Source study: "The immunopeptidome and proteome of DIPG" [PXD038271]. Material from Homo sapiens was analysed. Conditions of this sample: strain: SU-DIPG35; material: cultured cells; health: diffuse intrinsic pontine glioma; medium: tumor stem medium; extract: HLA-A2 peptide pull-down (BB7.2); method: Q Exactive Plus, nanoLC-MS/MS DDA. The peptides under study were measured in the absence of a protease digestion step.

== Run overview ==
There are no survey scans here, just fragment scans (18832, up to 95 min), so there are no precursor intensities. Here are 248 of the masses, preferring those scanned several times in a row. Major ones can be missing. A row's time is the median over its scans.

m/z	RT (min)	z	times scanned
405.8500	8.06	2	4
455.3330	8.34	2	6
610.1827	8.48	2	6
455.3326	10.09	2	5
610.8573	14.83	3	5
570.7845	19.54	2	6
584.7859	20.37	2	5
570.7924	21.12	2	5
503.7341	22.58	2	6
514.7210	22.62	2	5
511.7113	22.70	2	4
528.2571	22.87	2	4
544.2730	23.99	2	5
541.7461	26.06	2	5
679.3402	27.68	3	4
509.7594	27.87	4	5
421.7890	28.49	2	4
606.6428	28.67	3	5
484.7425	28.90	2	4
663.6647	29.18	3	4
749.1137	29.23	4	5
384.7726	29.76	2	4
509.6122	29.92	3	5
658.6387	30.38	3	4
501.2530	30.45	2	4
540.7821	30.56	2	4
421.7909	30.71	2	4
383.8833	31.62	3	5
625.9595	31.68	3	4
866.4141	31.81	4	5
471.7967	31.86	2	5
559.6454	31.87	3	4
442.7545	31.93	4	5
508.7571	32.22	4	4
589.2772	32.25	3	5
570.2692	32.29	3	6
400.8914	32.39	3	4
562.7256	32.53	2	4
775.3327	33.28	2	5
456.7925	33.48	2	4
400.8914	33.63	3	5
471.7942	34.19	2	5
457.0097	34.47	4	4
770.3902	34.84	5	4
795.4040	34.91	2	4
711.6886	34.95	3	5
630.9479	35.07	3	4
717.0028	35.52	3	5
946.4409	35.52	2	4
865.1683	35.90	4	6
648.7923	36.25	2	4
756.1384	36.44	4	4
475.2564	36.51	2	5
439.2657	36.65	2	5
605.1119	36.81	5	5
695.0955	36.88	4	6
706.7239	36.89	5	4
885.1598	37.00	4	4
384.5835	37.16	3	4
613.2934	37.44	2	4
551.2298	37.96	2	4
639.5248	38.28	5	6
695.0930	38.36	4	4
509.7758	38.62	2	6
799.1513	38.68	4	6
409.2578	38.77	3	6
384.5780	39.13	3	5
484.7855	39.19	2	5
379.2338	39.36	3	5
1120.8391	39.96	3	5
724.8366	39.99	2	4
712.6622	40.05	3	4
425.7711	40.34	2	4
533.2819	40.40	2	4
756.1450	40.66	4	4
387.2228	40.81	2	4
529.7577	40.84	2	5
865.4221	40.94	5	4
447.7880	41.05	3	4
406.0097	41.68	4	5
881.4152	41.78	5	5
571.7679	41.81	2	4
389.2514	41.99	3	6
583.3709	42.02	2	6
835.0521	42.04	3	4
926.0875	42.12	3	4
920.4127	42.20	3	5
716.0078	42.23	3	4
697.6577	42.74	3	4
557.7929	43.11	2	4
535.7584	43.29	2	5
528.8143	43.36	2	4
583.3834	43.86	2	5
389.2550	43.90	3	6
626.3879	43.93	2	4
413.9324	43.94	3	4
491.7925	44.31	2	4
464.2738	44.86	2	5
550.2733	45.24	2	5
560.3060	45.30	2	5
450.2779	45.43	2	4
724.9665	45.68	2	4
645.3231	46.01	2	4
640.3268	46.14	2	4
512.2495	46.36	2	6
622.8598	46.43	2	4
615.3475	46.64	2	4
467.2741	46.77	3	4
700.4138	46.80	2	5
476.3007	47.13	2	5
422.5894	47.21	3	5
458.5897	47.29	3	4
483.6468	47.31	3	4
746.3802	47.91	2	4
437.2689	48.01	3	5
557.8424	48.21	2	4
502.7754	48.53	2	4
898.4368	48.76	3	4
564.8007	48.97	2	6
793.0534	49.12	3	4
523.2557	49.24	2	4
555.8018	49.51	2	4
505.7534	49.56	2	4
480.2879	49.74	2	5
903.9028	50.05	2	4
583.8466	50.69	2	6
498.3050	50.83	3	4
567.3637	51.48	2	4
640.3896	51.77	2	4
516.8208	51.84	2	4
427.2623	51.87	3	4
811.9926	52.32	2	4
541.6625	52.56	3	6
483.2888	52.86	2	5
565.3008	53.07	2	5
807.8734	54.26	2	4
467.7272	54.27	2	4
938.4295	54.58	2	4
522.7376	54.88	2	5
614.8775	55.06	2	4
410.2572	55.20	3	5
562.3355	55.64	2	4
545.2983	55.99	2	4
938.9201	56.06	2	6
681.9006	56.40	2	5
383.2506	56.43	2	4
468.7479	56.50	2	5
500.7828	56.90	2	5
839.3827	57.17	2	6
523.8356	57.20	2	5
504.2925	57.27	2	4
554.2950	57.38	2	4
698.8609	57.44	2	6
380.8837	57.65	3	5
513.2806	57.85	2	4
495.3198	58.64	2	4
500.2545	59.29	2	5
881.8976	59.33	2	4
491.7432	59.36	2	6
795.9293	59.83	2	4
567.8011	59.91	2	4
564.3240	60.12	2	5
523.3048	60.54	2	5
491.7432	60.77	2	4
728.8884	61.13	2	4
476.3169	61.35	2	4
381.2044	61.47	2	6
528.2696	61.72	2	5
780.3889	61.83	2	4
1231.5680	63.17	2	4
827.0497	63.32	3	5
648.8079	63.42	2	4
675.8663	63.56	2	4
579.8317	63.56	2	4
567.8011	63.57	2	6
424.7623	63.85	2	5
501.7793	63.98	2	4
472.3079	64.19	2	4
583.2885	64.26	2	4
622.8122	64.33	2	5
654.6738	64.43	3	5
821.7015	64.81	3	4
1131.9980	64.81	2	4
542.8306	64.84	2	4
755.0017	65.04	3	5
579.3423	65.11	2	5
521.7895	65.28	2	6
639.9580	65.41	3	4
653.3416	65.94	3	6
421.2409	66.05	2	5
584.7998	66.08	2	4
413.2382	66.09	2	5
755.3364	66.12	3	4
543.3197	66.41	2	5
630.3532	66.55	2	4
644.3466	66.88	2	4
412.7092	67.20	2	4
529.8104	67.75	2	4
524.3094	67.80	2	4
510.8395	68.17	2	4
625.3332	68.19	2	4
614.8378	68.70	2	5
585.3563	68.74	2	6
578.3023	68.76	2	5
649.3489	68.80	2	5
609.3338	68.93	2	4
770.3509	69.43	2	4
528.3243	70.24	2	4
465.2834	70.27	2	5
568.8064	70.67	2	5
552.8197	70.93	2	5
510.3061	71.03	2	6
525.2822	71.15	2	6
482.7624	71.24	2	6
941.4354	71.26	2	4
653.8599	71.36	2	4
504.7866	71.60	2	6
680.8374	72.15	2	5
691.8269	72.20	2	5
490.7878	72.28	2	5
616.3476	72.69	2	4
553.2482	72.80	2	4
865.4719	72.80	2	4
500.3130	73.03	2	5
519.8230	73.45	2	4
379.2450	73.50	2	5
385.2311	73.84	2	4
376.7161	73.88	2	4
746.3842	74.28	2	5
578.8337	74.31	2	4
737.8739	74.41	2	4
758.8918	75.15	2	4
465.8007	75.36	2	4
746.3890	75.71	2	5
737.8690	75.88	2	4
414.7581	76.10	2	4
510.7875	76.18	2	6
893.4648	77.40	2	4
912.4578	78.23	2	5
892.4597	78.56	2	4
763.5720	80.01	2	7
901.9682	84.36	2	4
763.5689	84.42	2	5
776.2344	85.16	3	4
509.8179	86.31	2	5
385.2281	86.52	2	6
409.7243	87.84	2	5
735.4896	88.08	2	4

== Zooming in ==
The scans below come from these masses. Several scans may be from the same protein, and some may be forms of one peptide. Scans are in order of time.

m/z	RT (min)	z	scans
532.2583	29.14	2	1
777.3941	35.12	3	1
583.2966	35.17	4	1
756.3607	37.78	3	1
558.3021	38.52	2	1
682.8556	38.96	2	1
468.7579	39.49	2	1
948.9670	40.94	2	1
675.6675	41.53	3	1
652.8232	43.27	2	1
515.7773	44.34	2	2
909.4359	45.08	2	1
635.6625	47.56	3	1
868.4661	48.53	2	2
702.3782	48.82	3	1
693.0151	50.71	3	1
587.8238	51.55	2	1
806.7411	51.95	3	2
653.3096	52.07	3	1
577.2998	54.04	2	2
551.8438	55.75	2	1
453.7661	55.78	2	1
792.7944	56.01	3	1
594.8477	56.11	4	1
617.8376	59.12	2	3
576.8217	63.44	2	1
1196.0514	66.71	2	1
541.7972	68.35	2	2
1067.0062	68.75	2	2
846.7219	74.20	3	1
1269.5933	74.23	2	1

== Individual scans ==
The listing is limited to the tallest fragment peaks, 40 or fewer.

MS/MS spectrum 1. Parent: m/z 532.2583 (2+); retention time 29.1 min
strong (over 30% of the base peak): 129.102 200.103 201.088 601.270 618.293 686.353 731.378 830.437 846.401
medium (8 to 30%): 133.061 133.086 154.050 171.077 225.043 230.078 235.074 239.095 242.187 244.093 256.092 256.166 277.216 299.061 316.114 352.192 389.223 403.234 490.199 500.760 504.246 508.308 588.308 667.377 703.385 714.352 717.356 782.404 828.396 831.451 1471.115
Fragment annotation: [(242.187, "b2 +KL"), (389.223, "b3 +M(ox)"), (504.246, "b4 +D"), (618.293, "b5 +N"), (731.378, "b6 +I"), (846.401, "b7 +D"), (200.103, "y2-H2O"), (201.088, "y2-NH3"), (316.114, "y3-NH3"), (601.270, "b5-NH3"), (667.377, "b6-CH4SO"), (714.352, "b6-NH3"), (782.404, "b7-CH4SO"), (828.396, "b7-H2O"), (703.385, "a6"), (490.199, "int(LM(ox)DN)")]
Suggested sequence: KLM(ox)DNIDQA, confident

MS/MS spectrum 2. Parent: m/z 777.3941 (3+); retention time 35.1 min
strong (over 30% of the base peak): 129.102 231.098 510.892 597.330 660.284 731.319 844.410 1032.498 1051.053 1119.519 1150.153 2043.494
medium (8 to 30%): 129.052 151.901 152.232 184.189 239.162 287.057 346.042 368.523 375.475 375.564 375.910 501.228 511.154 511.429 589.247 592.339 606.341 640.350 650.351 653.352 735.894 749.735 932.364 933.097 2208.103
Fragment annotation: [(231.098, "y2 +PD"), (589.247, "y5 +KDD"), (660.284, "y6 +A"), (731.319, "y7 +A"), (844.410, "y8 +L"), (1032.498, "y10 +ST"), (1119.519, "y11 +S"), (606.341, "b12++"), (597.330, "b12-H2O++")]
Suggested sequence: KATPKLDSSPSVSSTLAAKDDPD, fairly confident

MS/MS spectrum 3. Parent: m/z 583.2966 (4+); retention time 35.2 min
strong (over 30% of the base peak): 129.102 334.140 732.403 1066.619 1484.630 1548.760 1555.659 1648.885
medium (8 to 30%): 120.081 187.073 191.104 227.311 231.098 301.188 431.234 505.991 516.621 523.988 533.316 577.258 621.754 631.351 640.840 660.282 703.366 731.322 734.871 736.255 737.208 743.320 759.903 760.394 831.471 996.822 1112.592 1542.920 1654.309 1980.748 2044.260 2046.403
The same neutral mass as scan 2, in a different charge state and at about the same time. The peaks in common include scan 2's y2, y6 and y7.
Fragment annotation: [(231.098, "y2 +PD"), (660.282, "y6"), (731.322, "y7 +A"), (301.188, "b3 +KAT"), (1112.592, "b11")]
Suggested sequence: KATPKLDSSPSVSSTLAAKDDPD, tentative

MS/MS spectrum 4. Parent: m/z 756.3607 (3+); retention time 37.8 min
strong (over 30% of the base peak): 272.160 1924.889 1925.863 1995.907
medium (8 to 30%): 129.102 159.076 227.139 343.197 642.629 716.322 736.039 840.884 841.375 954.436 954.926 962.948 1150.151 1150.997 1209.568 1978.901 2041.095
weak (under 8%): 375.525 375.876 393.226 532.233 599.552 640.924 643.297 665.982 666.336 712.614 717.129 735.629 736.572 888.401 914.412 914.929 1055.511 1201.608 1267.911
Fragment annotation: [(532.233, "y5"), (716.322, "y7 +PS"), (954.436, "y9 +TH"), (840.884, "y16++"), (914.412, "y17++ +F"), (1924.889, "y18 +P"), (962.948, "y18++"), (1995.907, "y19 +A"), (159.076, "b2 +SA"), (272.160, "b3 +I"), (343.197, "b4 +A"), (1978.901, "y19-NH3")]
Suggested sequence: SAIAPFSSDSPRPTHPSPQSSN, fairly confident

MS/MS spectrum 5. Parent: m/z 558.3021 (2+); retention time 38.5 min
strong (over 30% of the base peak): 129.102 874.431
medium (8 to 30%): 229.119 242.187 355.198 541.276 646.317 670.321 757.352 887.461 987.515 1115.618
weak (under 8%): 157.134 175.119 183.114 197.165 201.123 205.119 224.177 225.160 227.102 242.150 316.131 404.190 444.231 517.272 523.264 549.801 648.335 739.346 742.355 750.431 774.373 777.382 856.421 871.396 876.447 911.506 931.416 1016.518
Fragment annotation: [(205.119, "y2 +SV"), (648.335, "y5 +KWE"), (777.382, "y6 +E"), (874.431, "y7 +P"), (987.515, "y8 +L"), (242.187, "b2 +KL"), (911.506, "b7"), (856.421, "y7-H2O"), (224.177, "b2-H2O"), (225.160, "b2-NH3"), (549.801, "precursor-NH3++"), (1115.618, "precursor"), (355.198, "int(PEK)"), (541.276, "int(PEKW)"), (670.321, "int(PEKWE)"), (757.352, "int(PEKWES)")]
Suggested sequence: KLPEKWESV, confident

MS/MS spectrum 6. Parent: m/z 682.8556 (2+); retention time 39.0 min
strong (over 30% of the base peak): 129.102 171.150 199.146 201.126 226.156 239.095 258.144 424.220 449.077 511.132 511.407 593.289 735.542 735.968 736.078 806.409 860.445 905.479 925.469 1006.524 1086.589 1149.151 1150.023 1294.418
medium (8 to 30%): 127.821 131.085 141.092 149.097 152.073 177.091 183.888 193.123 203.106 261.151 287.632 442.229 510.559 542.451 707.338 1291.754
Fragment annotation: [(593.289, "y5"), (707.338, "y6 +N"), (806.409, "y7 +V"), (905.479, "y8 +V"), (1006.524, "y9 +T"), (258.144, "b3 +SAV"), (442.229, "b5-H2O")]
Suggested sequence: SAVTTVVNPKYEG, confident

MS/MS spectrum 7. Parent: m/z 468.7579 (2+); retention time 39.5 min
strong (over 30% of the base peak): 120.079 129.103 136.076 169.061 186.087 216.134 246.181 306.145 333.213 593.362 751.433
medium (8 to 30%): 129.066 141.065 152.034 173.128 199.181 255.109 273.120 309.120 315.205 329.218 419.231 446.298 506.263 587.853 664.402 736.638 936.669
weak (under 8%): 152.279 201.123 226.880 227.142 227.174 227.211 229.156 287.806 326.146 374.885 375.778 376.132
Fragment annotation: [(246.181, "y2 +KV"), (333.213, "y3 +S"), (446.298, "y4 +I"), (593.362, "y5 +F"), (664.402, "y6 +A"), (751.433, "y7 +S"), (186.087, "b2 +GQ"), (273.120, "b3 +S"), (229.156, "y2-NH3"), (315.205, "y3-H2O"), (169.061, "b2-NH3"), (255.109, "b3-H2O"), (326.146, "b4-H2O"), (173.128, "int(IS-CO)"), (201.123, "int(IS)"), (216.134, "int(SK)"), (306.145, "int(SAF)"), (329.218, "int(ISK)"), (419.231, "int(SAFI)"), (120.079, "immonium F")]
Suggested sequence: GQSAFISKV, confident

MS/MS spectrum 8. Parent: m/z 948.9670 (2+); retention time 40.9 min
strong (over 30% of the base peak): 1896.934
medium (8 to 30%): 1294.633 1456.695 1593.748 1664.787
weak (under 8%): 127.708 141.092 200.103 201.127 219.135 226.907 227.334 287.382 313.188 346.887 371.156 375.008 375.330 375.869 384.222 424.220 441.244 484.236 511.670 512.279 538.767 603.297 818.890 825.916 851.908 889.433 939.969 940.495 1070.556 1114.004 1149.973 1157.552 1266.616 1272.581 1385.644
Fragment annotation: [(603.297, "y6"), (1157.552, "y11"), (1272.581, "y12 +D"), (1385.644, "y13 +L"), (1456.695, "y14 +A"), (200.103, "b3 +GAA"), (441.244, "b5 +QL"), (512.279, "b6 +A"), (1070.556, "b11"), (1294.633, "b13 +SH"), (1593.748, "b16 +PSD"), (1664.787, "b17 +A"), (889.433, "b18++ +L"), (424.220, "b5-NH3"), (939.969, "precursor-H2O++"), (1896.934, "precursor"), (313.188, "int(AQL)"), (371.156, "int(PSDA)"), (384.222, "int(AAQL)"), (484.236, "int(PSDAL)")]
Suggested sequence: GAAQLALDKSDSHPSDALT, confident

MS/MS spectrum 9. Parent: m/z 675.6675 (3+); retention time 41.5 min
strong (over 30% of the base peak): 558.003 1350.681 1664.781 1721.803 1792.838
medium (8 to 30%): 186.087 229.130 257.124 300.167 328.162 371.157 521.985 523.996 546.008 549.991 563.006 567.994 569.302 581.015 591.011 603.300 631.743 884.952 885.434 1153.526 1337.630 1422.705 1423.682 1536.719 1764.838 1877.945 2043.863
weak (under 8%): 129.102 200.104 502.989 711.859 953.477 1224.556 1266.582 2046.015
Against scan 8, this peptide measures about 128.06 Da heavier. Shared peaks include scan 8's y6. Moved by the same mass: that scan's b3 to 328.162 (b5 here), b5 to 569.302 (b7 here), b13 to 1422.705 (b15 here), b16 to 1721.803 (b18 here), b17 to 1792.838 (b19 here).
Fragment annotation: [(603.300, "y6"), (884.952, "y17++"), (186.087, "b3 +AGG"), (257.124, "b4 +A"), (328.162, "b5 +A"), (569.302, "b7 +QL"), (1422.705, "b15"), (711.859, "b15++"), (1721.803, "b18 +PSD"), (1792.838, "b19 +A"), (953.477, "b20++ +L"), (229.130, "a4"), (300.167, "a5"), (200.104, "int(AQ)"), (371.157, "int(PSDA)")]
Suggested sequence: AGGAAQLALDKSDSHPSDALT, fairly confident

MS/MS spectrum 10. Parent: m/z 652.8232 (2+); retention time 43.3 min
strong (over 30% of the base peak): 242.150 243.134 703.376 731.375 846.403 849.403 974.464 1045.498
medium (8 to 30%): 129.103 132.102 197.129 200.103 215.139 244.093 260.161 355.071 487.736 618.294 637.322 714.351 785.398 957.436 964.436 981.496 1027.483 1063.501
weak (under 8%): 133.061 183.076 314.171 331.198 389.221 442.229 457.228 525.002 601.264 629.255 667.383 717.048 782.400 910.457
Against scan 1, this peptide measures about 241.13 Da heavier. The peaks in common include that scan's b3, b5, b6 and b7.
Fragment annotation: [(132.102, "y1 +L"), (260.161, "y2 +Q"), (331.198, "y3 +A"), (389.221, "b3 +KLM(ox)"), (618.294, "b5 +DN"), (731.375, "b6 +I"), (846.403, "b7 +D"), (974.464, "b8 +Q"), (487.736, "b8++"), (1045.498, "b9 +A"), (242.150, "y2-H2O"), (243.134, "y2-NH3"), (314.171, "y3-NH3"), (442.229, "y4-NH3"), (601.264, "b5-NH3"), (714.351, "b6-NH3"), (782.400, "b7-CH4SO"), (910.457, "b8-CH4SO"), (957.436, "b8-NH3"), (981.496, "b9-CH4SO"), (1027.483, "b9-H2O"), (703.376, "a6"), (200.103, "int(QA)"), (244.093, "int(DQ)")]
Suggested sequence: KLM(ox)DNIDQAQL, confident
Probably mixed in: IEVDPDTKEM(ox)L, charge 2, m/z 653.31; its peaks: b4 457.228, y5 637.322, y7 849.403, y8 964.436, y9 1063.501

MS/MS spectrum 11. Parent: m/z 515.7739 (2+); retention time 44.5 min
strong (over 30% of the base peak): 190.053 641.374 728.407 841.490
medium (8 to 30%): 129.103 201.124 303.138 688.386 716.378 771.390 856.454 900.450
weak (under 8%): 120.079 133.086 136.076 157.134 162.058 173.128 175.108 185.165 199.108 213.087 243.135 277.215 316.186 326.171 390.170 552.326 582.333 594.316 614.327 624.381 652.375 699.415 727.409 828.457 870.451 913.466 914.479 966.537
Fragment annotation: [(641.374, "y6"), (728.407, "y7 +S"), (841.490, "y8 +L"), (190.053, "b1 +(ac)-M(ox)"), (303.138, "b2 +L"), (390.170, "b3 +S"), (771.390, "b6 +PQR"), (870.451, "b7 +V"), (326.171, "b3-CH4SO"), (162.058, "a1"), (173.128, "int(LS-CO)"), (201.124, "int(LS)"), (552.326, "int(PQRVA)")]
Suggested sequence: (ac)-M(ox)LSPQRVAA, confident

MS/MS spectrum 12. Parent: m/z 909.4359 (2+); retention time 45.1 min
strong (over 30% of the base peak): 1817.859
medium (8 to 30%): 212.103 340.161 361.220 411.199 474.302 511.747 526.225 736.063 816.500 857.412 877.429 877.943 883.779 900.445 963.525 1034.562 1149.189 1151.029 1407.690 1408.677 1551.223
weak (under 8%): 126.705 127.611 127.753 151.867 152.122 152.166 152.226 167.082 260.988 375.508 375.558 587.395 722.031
Fragment annotation: [(361.220, "y3 +RVS"), (474.302, "y4 +I"), (587.395, "y5 +I"), (816.500, "y7 +TQ"), (963.525, "y8 +M(ox)"), (1034.562, "y9 +A"), (1407.690, "y12 +DEE"), (212.103, "b2 +PN"), (340.161, "b3 +Q"), (411.199, "b4 +A"), (526.225, "b5 +D"), (900.445, "precursor-H2O++"), (1817.859, "precursor")]
Suggested sequence: PNQADEEAM(ox)TQIIRVS, confident

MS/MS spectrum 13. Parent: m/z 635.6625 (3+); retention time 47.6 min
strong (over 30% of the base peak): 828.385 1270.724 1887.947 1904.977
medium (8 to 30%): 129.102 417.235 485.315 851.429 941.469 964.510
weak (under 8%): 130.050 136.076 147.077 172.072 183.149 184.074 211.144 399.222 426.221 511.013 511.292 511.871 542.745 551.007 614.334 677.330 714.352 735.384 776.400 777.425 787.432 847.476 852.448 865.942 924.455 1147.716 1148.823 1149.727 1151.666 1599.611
Fragment annotation: [(851.429, "y8"), (426.221, "y8++"), (964.510, "y9 +I"), (172.072, "b2 +NG"), (828.385, "b8"), (941.469, "b9 +I"), (865.942, "b16++"), (787.432, "y8-CH4SO"), (614.334, "precursor-CH4SO+++"), (1904.977, "precursor")]
Suggested sequence: NGDKEIGNIISDAM(ox)KKVG, fairly confident

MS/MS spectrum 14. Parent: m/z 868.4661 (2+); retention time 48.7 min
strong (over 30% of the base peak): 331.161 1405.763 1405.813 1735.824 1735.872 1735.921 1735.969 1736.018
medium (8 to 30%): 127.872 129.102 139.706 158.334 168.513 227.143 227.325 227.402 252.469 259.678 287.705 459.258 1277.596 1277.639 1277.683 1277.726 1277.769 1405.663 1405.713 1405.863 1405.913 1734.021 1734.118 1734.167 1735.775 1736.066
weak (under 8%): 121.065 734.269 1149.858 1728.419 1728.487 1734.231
Fragment annotation: none made
Suggested sequence: unidentified

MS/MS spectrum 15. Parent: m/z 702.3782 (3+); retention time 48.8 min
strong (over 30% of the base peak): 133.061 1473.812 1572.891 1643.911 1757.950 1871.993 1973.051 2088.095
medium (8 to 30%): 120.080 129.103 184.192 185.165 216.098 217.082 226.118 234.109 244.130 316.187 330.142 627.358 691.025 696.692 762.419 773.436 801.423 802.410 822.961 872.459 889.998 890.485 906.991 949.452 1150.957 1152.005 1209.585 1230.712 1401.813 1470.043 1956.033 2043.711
Fragment annotation: [(133.061, "y1 +N"), (234.109, "y2 +T"), (244.130, "b2 +DK"), (762.419, "b6"), (890.485, "b8 +GA"), (1230.712, "b11 +KLV"), (1473.812, "b13 +QD"), (1572.891, "b14 +V"), (1643.911, "b15 +A"), (1757.950, "b16 +N"), (1871.993, "b17 +N"), (1973.051, "b18 +T"), (216.098, "y2-H2O"), (217.082, "y2-NH3"), (330.142, "y3-H2O"), (226.118, "b2-H2O"), (801.423, "b7-H2O"), (802.410, "b7-NH3"), (872.459, "b8-H2O"), (1956.033, "b18-NH3"), (696.692, "precursor-NH3+++")]
Suggested sequence: DKYKNIGAKLVQDVANNTN, confident

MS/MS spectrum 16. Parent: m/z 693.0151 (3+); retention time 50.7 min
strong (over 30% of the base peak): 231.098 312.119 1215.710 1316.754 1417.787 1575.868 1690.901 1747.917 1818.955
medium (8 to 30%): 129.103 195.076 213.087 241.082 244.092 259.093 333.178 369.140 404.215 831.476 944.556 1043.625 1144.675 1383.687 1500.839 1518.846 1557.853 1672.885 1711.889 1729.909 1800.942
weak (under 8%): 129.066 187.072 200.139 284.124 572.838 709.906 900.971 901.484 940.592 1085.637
Fragment annotation: [(333.178, "y3 +KEG"), (404.215, "y4 +A"), (831.476, "y8"), (944.556, "y9 +L"), (1043.625, "y10 +V"), (1144.675, "y11 +T"), (572.838, "y11++"), (1215.710, "y12 +A"), (1316.754, "y13 +T"), (1417.787, "y14 +T"), (1518.846, "y15 +T"), (1575.868, "y16 +G"), (1690.901, "y17 +D"), (1747.917, "y18 +G"), (1818.955, "y19 +A"), (259.093, "b2 +EE"), (187.072, "y2-H2O"), (1500.839, "y15-H2O"), (1557.853, "y16-H2O"), (1672.885, "y17-H2O"), (1729.909, "y18-H2O"), (1800.942, "y19-H2O"), (900.971, "y19-H2O++"), (241.082, "b2-H2O"), (312.119, "b3-H2O"), (369.140, "b4-H2O"), (231.098, "a2"), (129.066, "int(AG)"), (200.139, "int(AK)"), (244.092, "int(AGD)")]
Suggested sequence: EEAGDGTTTATVLARSIAKEG, confident

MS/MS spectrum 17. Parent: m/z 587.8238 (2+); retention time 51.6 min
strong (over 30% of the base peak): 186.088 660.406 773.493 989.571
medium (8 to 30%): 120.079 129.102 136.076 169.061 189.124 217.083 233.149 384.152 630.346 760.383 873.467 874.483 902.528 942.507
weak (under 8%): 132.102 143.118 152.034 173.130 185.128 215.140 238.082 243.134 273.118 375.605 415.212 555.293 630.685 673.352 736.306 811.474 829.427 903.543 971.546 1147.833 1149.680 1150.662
Fragment annotation: [(132.102, "y1 +L"), (233.149, "y2 +T"), (660.406, "y6"), (773.493, "y7 +L"), (902.528, "y8 +E"), (989.571, "y9 +S"), (186.088, "b2 +GQ"), (273.118, "b3 +S"), (829.427, "b8"), (415.212, "b8++"), (942.507, "b9 +L"), (215.140, "y2-H2O"), (971.546, "y9-H2O"), (169.061, "b2-NH3"), (384.152, "b4-H2O"), (185.128, "int(LA)"), (217.083, "int(SE)"), (243.134, "int(EL)")]
Suggested sequence: GQSELASRLTL, confident

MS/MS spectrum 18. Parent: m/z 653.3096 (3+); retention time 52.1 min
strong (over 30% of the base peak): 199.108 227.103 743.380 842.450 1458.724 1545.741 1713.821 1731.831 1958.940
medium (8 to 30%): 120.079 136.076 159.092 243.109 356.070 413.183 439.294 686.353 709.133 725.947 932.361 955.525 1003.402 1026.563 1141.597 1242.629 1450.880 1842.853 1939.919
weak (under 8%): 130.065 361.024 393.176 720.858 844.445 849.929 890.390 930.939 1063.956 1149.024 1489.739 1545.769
Fragment annotation: [(243.109, "y2 +HS"), (686.353, "y6"), (743.380, "y7 +G"), (842.450, "y8 +V"), (955.525, "y9 +L"), (1026.563, "y10 +A"), (1141.597, "y11 +D"), (1242.629, "y12 +T"), (1458.724, "y14 +SE"), (1545.741, "y15 +S"), (1731.831, "y16 +W"), (930.939, "y17++ +E"), (227.103, "b2 +PE"), (413.183, "b3 +W"), (932.361, "b8"), (1003.402, "b9 +A"), (720.858, "y14-H2O++"), (1713.821, "y16-H2O"), (1842.853, "y17-H2O"), (199.108, "a2"), (159.092, "immonium W")]
Suggested sequence: PEWSSETDALVGSRLSHS, confident

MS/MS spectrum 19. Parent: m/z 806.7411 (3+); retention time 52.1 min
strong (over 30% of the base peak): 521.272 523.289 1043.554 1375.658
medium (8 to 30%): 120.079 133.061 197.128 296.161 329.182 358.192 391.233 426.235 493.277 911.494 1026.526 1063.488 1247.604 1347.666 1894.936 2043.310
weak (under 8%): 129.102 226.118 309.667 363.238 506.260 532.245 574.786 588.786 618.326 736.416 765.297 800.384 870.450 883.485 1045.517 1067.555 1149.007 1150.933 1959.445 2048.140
Fragment annotation: none made
Suggested sequence: unassigned
Part of the spectrum fits: SDFGSSRPAASLAQPPTPQPPPVN, charge 3, m/z 806.74; its peaks: y1 133.061, y3 329.182, y4 426.235, y5 523.289, y10 1043.554, b13 1247.604, b14 1375.658

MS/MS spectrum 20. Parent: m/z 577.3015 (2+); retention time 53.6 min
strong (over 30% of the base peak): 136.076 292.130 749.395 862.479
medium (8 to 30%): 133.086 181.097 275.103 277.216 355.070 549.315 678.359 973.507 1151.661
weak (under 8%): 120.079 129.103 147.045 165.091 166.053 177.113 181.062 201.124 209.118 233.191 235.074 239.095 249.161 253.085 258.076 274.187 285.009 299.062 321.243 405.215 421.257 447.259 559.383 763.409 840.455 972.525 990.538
Fragment annotation: [(274.187, "y2 +RV"), (421.257, "y3 +F"), (549.315, "y4 +Q"), (678.359, "y5 +E"), (749.395, "y6 +A"), (862.479, "y7 +I"), (990.538, "y8 +Q"), (292.130, "b2 +YQ"), (405.215, "b3 +I"), (972.525, "y8-H2O"), (973.507, "y8-NH3"), (275.103, "b2-NH3"), (136.076, "immonium Y")]
Suggested sequence: YQIAEQFRV, confident

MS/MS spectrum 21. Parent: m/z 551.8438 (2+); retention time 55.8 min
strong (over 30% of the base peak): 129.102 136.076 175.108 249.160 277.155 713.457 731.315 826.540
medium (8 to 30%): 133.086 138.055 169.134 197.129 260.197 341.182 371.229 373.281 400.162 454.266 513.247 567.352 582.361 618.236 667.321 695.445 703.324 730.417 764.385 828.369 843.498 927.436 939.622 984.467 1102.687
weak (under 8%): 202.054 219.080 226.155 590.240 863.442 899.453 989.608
Fragment annotation: [(260.197, "y2 +KL"), (373.281, "y3 +I"), (713.457, "y6 +PKD"), (826.540, "y7 +L"), (939.622, "y8 +L"), (277.155, "b2 +YL"), (730.417, "b6"), (843.498, "b7 +I"), (695.445, "y6-H2O"), (249.160, "a2"), (1102.687, "precursor"), (226.155, "int(PK)"), (341.182, "int(PKD)"), (454.266, "int(LPKD)"), (582.361, "int(PKDIK)"), (136.076, "immonium Y")]
Suggested sequence: YLLPKDIKL, confident
Probably mixed in: AM(ox)FDHIPVGV, charge 2, m/z 551.27; its peaks: y2 175.108, b2 219.080, y4 371.229, b5 618.236, b6 731.315, b7 828.369, b8 927.436, b9 984.467

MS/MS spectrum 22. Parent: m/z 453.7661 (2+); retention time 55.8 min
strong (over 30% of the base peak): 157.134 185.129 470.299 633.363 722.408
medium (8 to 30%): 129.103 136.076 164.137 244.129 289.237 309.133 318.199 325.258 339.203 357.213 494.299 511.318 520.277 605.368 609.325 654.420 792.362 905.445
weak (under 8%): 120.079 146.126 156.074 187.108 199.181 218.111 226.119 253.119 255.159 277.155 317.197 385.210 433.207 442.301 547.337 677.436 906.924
Fragment annotation: [(253.119, "y2 +YA"), (494.299, "y4 +KL"), (609.325, "y5 +D"), (722.408, "y6 +L"), (185.129, "b2 +AL"), (654.420, "b6"), (157.134, "a2"), (357.213, "int(LDK)"), (470.299, "int(LLDK)"), (520.277, "int(DKLY)"), (136.076, "immonium Y")]
Suggested sequence: ALLDKLYA, confident

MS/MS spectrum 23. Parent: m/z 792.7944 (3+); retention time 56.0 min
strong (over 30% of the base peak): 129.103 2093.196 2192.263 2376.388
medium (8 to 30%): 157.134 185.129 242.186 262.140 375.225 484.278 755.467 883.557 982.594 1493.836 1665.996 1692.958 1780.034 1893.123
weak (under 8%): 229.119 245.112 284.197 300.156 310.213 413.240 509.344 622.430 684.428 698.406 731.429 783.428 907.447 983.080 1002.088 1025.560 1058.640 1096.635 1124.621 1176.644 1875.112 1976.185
Fragment annotation: [(262.140, "y2 +KD"), (375.225, "y3 +L"), (684.428, "y6 +PLV"), (755.467, "y7 +A"), (883.557, "y8 +K"), (1665.996, "y16"), (1780.034, "y17 +N"), (1893.123, "y18 +L"), (2093.196, "y20 +EA"), (698.406, "y20+++"), (2192.263, "y21 +V"), (1096.635, "y21++"), (731.429, "y21+++"), (185.129, "b2 +AI"), (284.197, "b3 +V"), (413.240, "b4 +E"), (484.278, "b5 +A"), (1025.560, "b10"), (1124.621, "b11 +V"), (1493.836, "b15"), (1692.958, "b17 +KA"), (245.112, "y2-NH3"), (1875.112, "y18-H2O"), (157.134, "a2"), (2376.388, "precursor"), (229.119, "int(VE)"), (242.186, "int(LK)"), (300.156, "int(VEA)"), (310.213, "int(PLV)")]
Suggested sequence: AIVEALNGKEVAAQVKAPLVLKD, confident

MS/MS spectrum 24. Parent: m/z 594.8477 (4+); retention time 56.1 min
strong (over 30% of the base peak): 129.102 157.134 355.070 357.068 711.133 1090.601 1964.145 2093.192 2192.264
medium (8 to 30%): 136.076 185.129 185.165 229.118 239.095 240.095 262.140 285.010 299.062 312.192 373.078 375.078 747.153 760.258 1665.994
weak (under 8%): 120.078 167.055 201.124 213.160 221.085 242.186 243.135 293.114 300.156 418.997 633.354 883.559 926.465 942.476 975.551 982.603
The same neutral mass as scan 23, at another charge and at about the same time. Shared peaks include scan 23's b2, y2, y8, y16, y20 and y21.
Fragment annotation: [(262.140, "y2 +KD"), (883.559, "y8"), (1665.994, "y16"), (1964.145, "y19 +ALN"), (2093.192, "y20 +E"), (2192.264, "y21 +V"), (185.129, "b2 +AI"), (157.134, "a2"), (300.156, "int(VEA)")]
Suggested sequence: AIVEALNGKEVAAQVKAPLVLKD, fairly confident

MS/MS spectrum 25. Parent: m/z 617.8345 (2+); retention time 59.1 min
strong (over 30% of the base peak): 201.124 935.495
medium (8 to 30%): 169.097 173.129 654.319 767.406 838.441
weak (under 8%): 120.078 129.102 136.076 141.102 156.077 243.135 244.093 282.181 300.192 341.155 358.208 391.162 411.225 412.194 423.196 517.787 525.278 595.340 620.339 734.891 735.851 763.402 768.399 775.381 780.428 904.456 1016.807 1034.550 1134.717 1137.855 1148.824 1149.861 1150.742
Fragment annotation: [(156.077, "y1 +H"), (341.155, "y3 +NA"), (412.194, "y4 +A"), (525.278, "y5 +I"), (654.319, "y6 +E"), (767.406, "y7 +L"), (838.441, "y8 +A"), (935.495, "y9 +P"), (517.787, "y10++ +V"), (201.124, "b2 +SI"), (300.192, "b3 +V"), (282.181, "b3-H2O"), (173.129, "a2"), (141.102, "int(PA-CO)"), (169.097, "int(PA)"), (243.135, "int(LE)"), (411.225, "int(PALE)")]
Suggested sequence: SIVPALEIANAH, confident

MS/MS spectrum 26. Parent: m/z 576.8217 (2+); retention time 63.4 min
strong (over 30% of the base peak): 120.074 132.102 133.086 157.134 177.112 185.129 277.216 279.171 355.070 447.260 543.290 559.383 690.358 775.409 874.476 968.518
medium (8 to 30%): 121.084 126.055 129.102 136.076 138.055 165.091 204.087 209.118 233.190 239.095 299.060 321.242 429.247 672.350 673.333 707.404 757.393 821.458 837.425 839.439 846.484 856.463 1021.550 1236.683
Fragment annotation: [(132.102, "y1 +L"), (279.171, "y2 +F"), (707.404, "y7"), (821.458, "y8 +N"), (968.518, "y9 +F"), (185.129, "b2 +AL"), (775.409, "b8"), (874.476, "b9 +V"), (1021.550, "b10 +F"), (447.260, "y4-H2O"), (757.393, "b8-H2O"), (856.463, "b9-H2O"), (157.134, "a2"), (846.484, "a9")]
Suggested sequence: ALFNKGGSVFL, confident

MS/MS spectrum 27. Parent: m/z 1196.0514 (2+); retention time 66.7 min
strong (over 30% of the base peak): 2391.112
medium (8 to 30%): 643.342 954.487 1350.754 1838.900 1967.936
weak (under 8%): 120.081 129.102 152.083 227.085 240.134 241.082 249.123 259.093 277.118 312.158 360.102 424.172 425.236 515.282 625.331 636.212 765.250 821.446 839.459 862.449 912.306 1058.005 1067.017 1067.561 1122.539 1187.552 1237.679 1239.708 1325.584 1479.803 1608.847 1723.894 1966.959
Fragment annotation: [(424.172, "y3 +FEE"), (912.306, "y7"), (1067.017, "y18++"), (259.093, "b2 +(ac)-SE"), (515.282, "b4 +KK"), (643.342, "b5 +Q"), (839.459, "b7 +PV"), (954.487, "b8 +D"), (1067.561, "b9 +L"), (1237.679, "b11 +GL"), (1350.754, "b12 +L"), (1479.803, "b13 +E"), (1608.847, "b14 +E"), (1723.894, "b15 +D"), (862.449, "b15++"), (1838.900, "b16 +D"), (1967.936, "b17 +E"), (1058.005, "b18++ +F"), (1122.539, "b19++ +E"), (765.250, "y6-H2O"), (241.082, "b2-H2O"), (625.331, "b5-H2O"), (821.446, "b7-H2O"), (1187.552, "precursor-NH3++"), (2391.112, "precursor"), (249.123, "int(EF-CO)"), (277.118, "int(EF)"), (312.158, "int(PVD)"), (360.102, "int(EDD)"), (425.236, "int(PVDL)"), (120.081, "immonium F")]
Suggested sequence: (ac)-SEKKQPVDLGLLEEDDEFEE, confident

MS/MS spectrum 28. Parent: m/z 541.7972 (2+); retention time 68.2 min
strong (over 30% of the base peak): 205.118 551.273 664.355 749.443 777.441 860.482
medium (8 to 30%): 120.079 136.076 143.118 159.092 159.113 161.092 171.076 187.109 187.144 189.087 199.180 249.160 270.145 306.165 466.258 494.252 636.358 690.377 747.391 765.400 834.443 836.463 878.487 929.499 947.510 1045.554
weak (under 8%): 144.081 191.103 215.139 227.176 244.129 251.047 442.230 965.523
Fragment annotation: [(205.118, "y2 +SV"), (306.165, "y3 +T"), (494.252, "b4"), (551.273, "b5 +G"), (664.355, "b6 +I"), (777.441, "b7 +L"), (878.487, "b8 +T"), (965.523, "b9 +S"), (187.109, "y2-H2O"), (860.482, "b8-H2O"), (947.510, "b9-H2O"), (143.118, "a2"), (466.258, "a4"), (636.358, "a6"), (749.443, "a7"), (161.092, "int(TS-CO)"), (171.076, "int(TS-H2O)"), (187.144, "int(LT-CO)"), (189.087, "int(TS)"), (199.180, "int(IL-CO)"), (215.139, "int(LT)"), (227.176, "int(IL)"), (159.092, "immonium W")]
Suggested sequence: GLWHGILTSV, confident

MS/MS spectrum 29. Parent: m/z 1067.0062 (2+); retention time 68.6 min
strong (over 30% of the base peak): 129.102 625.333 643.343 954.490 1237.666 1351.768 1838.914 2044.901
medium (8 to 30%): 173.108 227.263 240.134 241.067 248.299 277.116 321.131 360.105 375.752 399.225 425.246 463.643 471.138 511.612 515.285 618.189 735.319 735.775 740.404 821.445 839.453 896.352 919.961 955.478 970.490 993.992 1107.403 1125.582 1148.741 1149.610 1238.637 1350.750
Against scan 27, the neutral mass is about 258.09 Da lighter. The peaks in common include that scan's b4, b5, b7, b8, b11, b12 and b16.
Fragment annotation: [(896.352, "y7"), (515.285, "b4"), (643.343, "b5 +Q"), (740.404, "b6 +P"), (839.453, "b7 +V"), (954.490, "b8 +D"), (1237.666, "b11 +LGL"), (1350.750, "b12 +L"), (1838.914, "b16"), (919.961, "b16++"), (277.116, "y2-H2O"), (993.992, "y17-NH3++"), (625.333, "b5-H2O"), (821.445, "b7-H2O"), (360.105, "int(EDD)"), (399.225, "int(DLGL)")]
Suggested sequence: (ac)-SEKKQPVDLGLLEEDDEF, fairly confident

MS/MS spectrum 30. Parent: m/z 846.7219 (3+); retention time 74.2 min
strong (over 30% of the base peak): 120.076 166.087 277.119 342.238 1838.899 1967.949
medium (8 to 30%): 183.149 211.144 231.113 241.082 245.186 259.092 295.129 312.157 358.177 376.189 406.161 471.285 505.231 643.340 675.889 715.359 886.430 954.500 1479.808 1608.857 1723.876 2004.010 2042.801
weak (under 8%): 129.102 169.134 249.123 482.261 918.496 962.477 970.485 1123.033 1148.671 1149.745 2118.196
Against scan 27, this peptide measures about 147.06 Da heavier. Recurring here: scan 27's b2, b5, b8, b13, b14, b15, b16 and b17.
Fragment annotation: [(166.087, "y1 +F"), (295.129, "y2 +E"), (259.092, "b2 +(ac)-SE"), (643.340, "b5 +KKQ"), (954.500, "b8 +PVD"), (675.889, "b12++"), (1479.808, "b13 +E"), (1608.857, "b14 +E"), (1723.876, "b15 +D"), (1838.899, "b16 +D"), (1967.949, "b17 +E"), (277.119, "y2-H2O"), (406.161, "y3-H2O"), (241.082, "b2-H2O"), (312.157, "int(PVD)"), (482.261, "int(PVDLG)")]
Suggested sequence: (ac)-SEKKQPVDLGLLEEDDEFEEF, confident

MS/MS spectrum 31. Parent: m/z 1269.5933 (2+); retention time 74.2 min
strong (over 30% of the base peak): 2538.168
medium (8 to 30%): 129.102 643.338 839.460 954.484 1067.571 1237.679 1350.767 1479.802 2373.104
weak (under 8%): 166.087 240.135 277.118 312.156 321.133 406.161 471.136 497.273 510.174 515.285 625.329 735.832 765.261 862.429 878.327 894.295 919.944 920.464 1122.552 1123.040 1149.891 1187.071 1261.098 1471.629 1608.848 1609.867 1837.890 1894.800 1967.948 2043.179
Same neutral mass as scan 30, in a different charge state and at about the same time. Shared peaks include that scan's b5, b8, b13, b14, b17 and y1.
Fragment annotation: [(166.087, "y1 +F"), (1471.629, "y12"), (515.285, "b4"), (643.338, "b5 +Q"), (839.460, "b7 +PV"), (954.484, "b8 +D"), (1067.571, "b9 +L"), (1237.679, "b11 +GL"), (1350.767, "b12 +L"), (1479.802, "b13 +E"), (1608.848, "b14 +E"), (862.429, "b15++ +D"), (919.944, "b16++ +D"), (1967.948, "b17 +E"), (1122.552, "b19++ +FE"), (2373.104, "b20 +E"), (1187.071, "b20++"), (277.118, "y2-H2O"), (406.161, "y3-H2O"), (497.273, "b4-H2O"), (625.329, "b5-H2O"), (1261.098, "precursor-NH3++"), (2538.168, "precursor"), (312.156, "int(PVD)")]
Suggested sequence: (ac)-SEKKQPVDLGLLEEDDEFEEF, confident

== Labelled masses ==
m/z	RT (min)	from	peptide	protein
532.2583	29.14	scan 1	KLM(ox)DNIDQA	COLGALT2
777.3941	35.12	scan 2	KATPKLDSSPSVSSTLAAKDDPD	TCOF1
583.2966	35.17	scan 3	KATPKLDSSPSVSSTLAAKDDPD (uncertain)	TCOF1, if the peptide is right
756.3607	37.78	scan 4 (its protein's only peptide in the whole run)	SAIAPFSSDSPRPTHPSPQSSN	CAMSAP2 (rests on one peptide)
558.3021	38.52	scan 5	KLPEKWESV	RSL1D1
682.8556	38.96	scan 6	SAVTTVVNPKYEG	ITGB1
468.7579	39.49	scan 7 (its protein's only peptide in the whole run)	GQSAFISKV	SP9 (rests on one peptide)
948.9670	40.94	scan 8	GAAQLALDKSDSHPSDALT	ACADVL
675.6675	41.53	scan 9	AGGAAQLALDKSDSHPSDALT	ACADVL
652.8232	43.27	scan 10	KLM(ox)DNIDQAQL	COLGALT2
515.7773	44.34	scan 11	(ac)-M(ox)LSPQRVAA	ATL3
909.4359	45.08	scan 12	PNQADEEAM(ox)TQIIRVS	NFYA
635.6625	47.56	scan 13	NGDKEIGNIISDAM(ox)KKVG	HSPD1
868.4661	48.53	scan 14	unknown	-
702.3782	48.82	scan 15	DKYKNIGAKLVQDVANNTN	HSPD1
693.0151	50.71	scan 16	EEAGDGTTTATVLARSIAKEG	HSPD1
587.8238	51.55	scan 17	GQSELASRLTL	SPG21
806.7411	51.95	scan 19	unknown	-
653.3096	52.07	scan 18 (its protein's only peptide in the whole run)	PEWSSETDALVGSRLSHS	TMEM179B (rests on one peptide)
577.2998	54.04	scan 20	YQIAEQFRV	DDX49
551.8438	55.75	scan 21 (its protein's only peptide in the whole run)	YLLPKDIKL	RASL11A (rests on one peptide)
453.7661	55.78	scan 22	ALLDKLYA	IMP3
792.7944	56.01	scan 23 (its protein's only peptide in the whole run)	AIVEALNGKEVAAQVKAPLVLKD	PARK7 (rests on one peptide)
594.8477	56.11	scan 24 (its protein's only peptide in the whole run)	AIVEALNGKEVAAQVKAPLVLKD	PARK7 (rests on one peptide)
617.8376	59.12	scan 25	SIVPALEIANAH	HSPD1
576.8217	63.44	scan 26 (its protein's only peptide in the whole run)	ALFNKGGSVFL	ADGRV1 (rests on one peptide)
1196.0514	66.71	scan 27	(ac)-SEKKQPVDLGLLEEDDEFEE	SEM1
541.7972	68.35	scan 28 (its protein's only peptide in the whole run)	GLWHGILTSV	DIP2C (rests on one peptide)
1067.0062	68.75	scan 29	(ac)-SEKKQPVDLGLLEEDDEF	SEM1
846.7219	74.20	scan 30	(ac)-SEKKQPVDLGLLEEDDEFEEF	SEM1
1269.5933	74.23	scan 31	(ac)-SEKKQPVDLGLLEEDDEFEEF	SEM1

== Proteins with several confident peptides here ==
- Scans 1 and 10: 2 peptides of Procollagen galactosyltransferase 2 (COLGALT2, Q8IYK4). These scans cover residues 451-461 of its 626 residues.
- Scans 8 and 9: 2 peptides of Very long-chain specific acyl-CoA dehydrogenase, mitochondrial (ACADVL, P49748). These scans cover residues 41-61 of its 655 residues.
- Scans 13, 15, 16 and 25: 4 peptides of 60 kDa heat shock protein, mitochondrial (HSPD1, P10809). These scans cover residues 88-127, 177-194 and 256-267 of its 573 residues.
- Scans 27, 29, 30 and 31: 3 peptides of 26S proteasome complex subunit SEM1 (SEM1, P60896). These scans cover residues 2-22 of its 70 residues.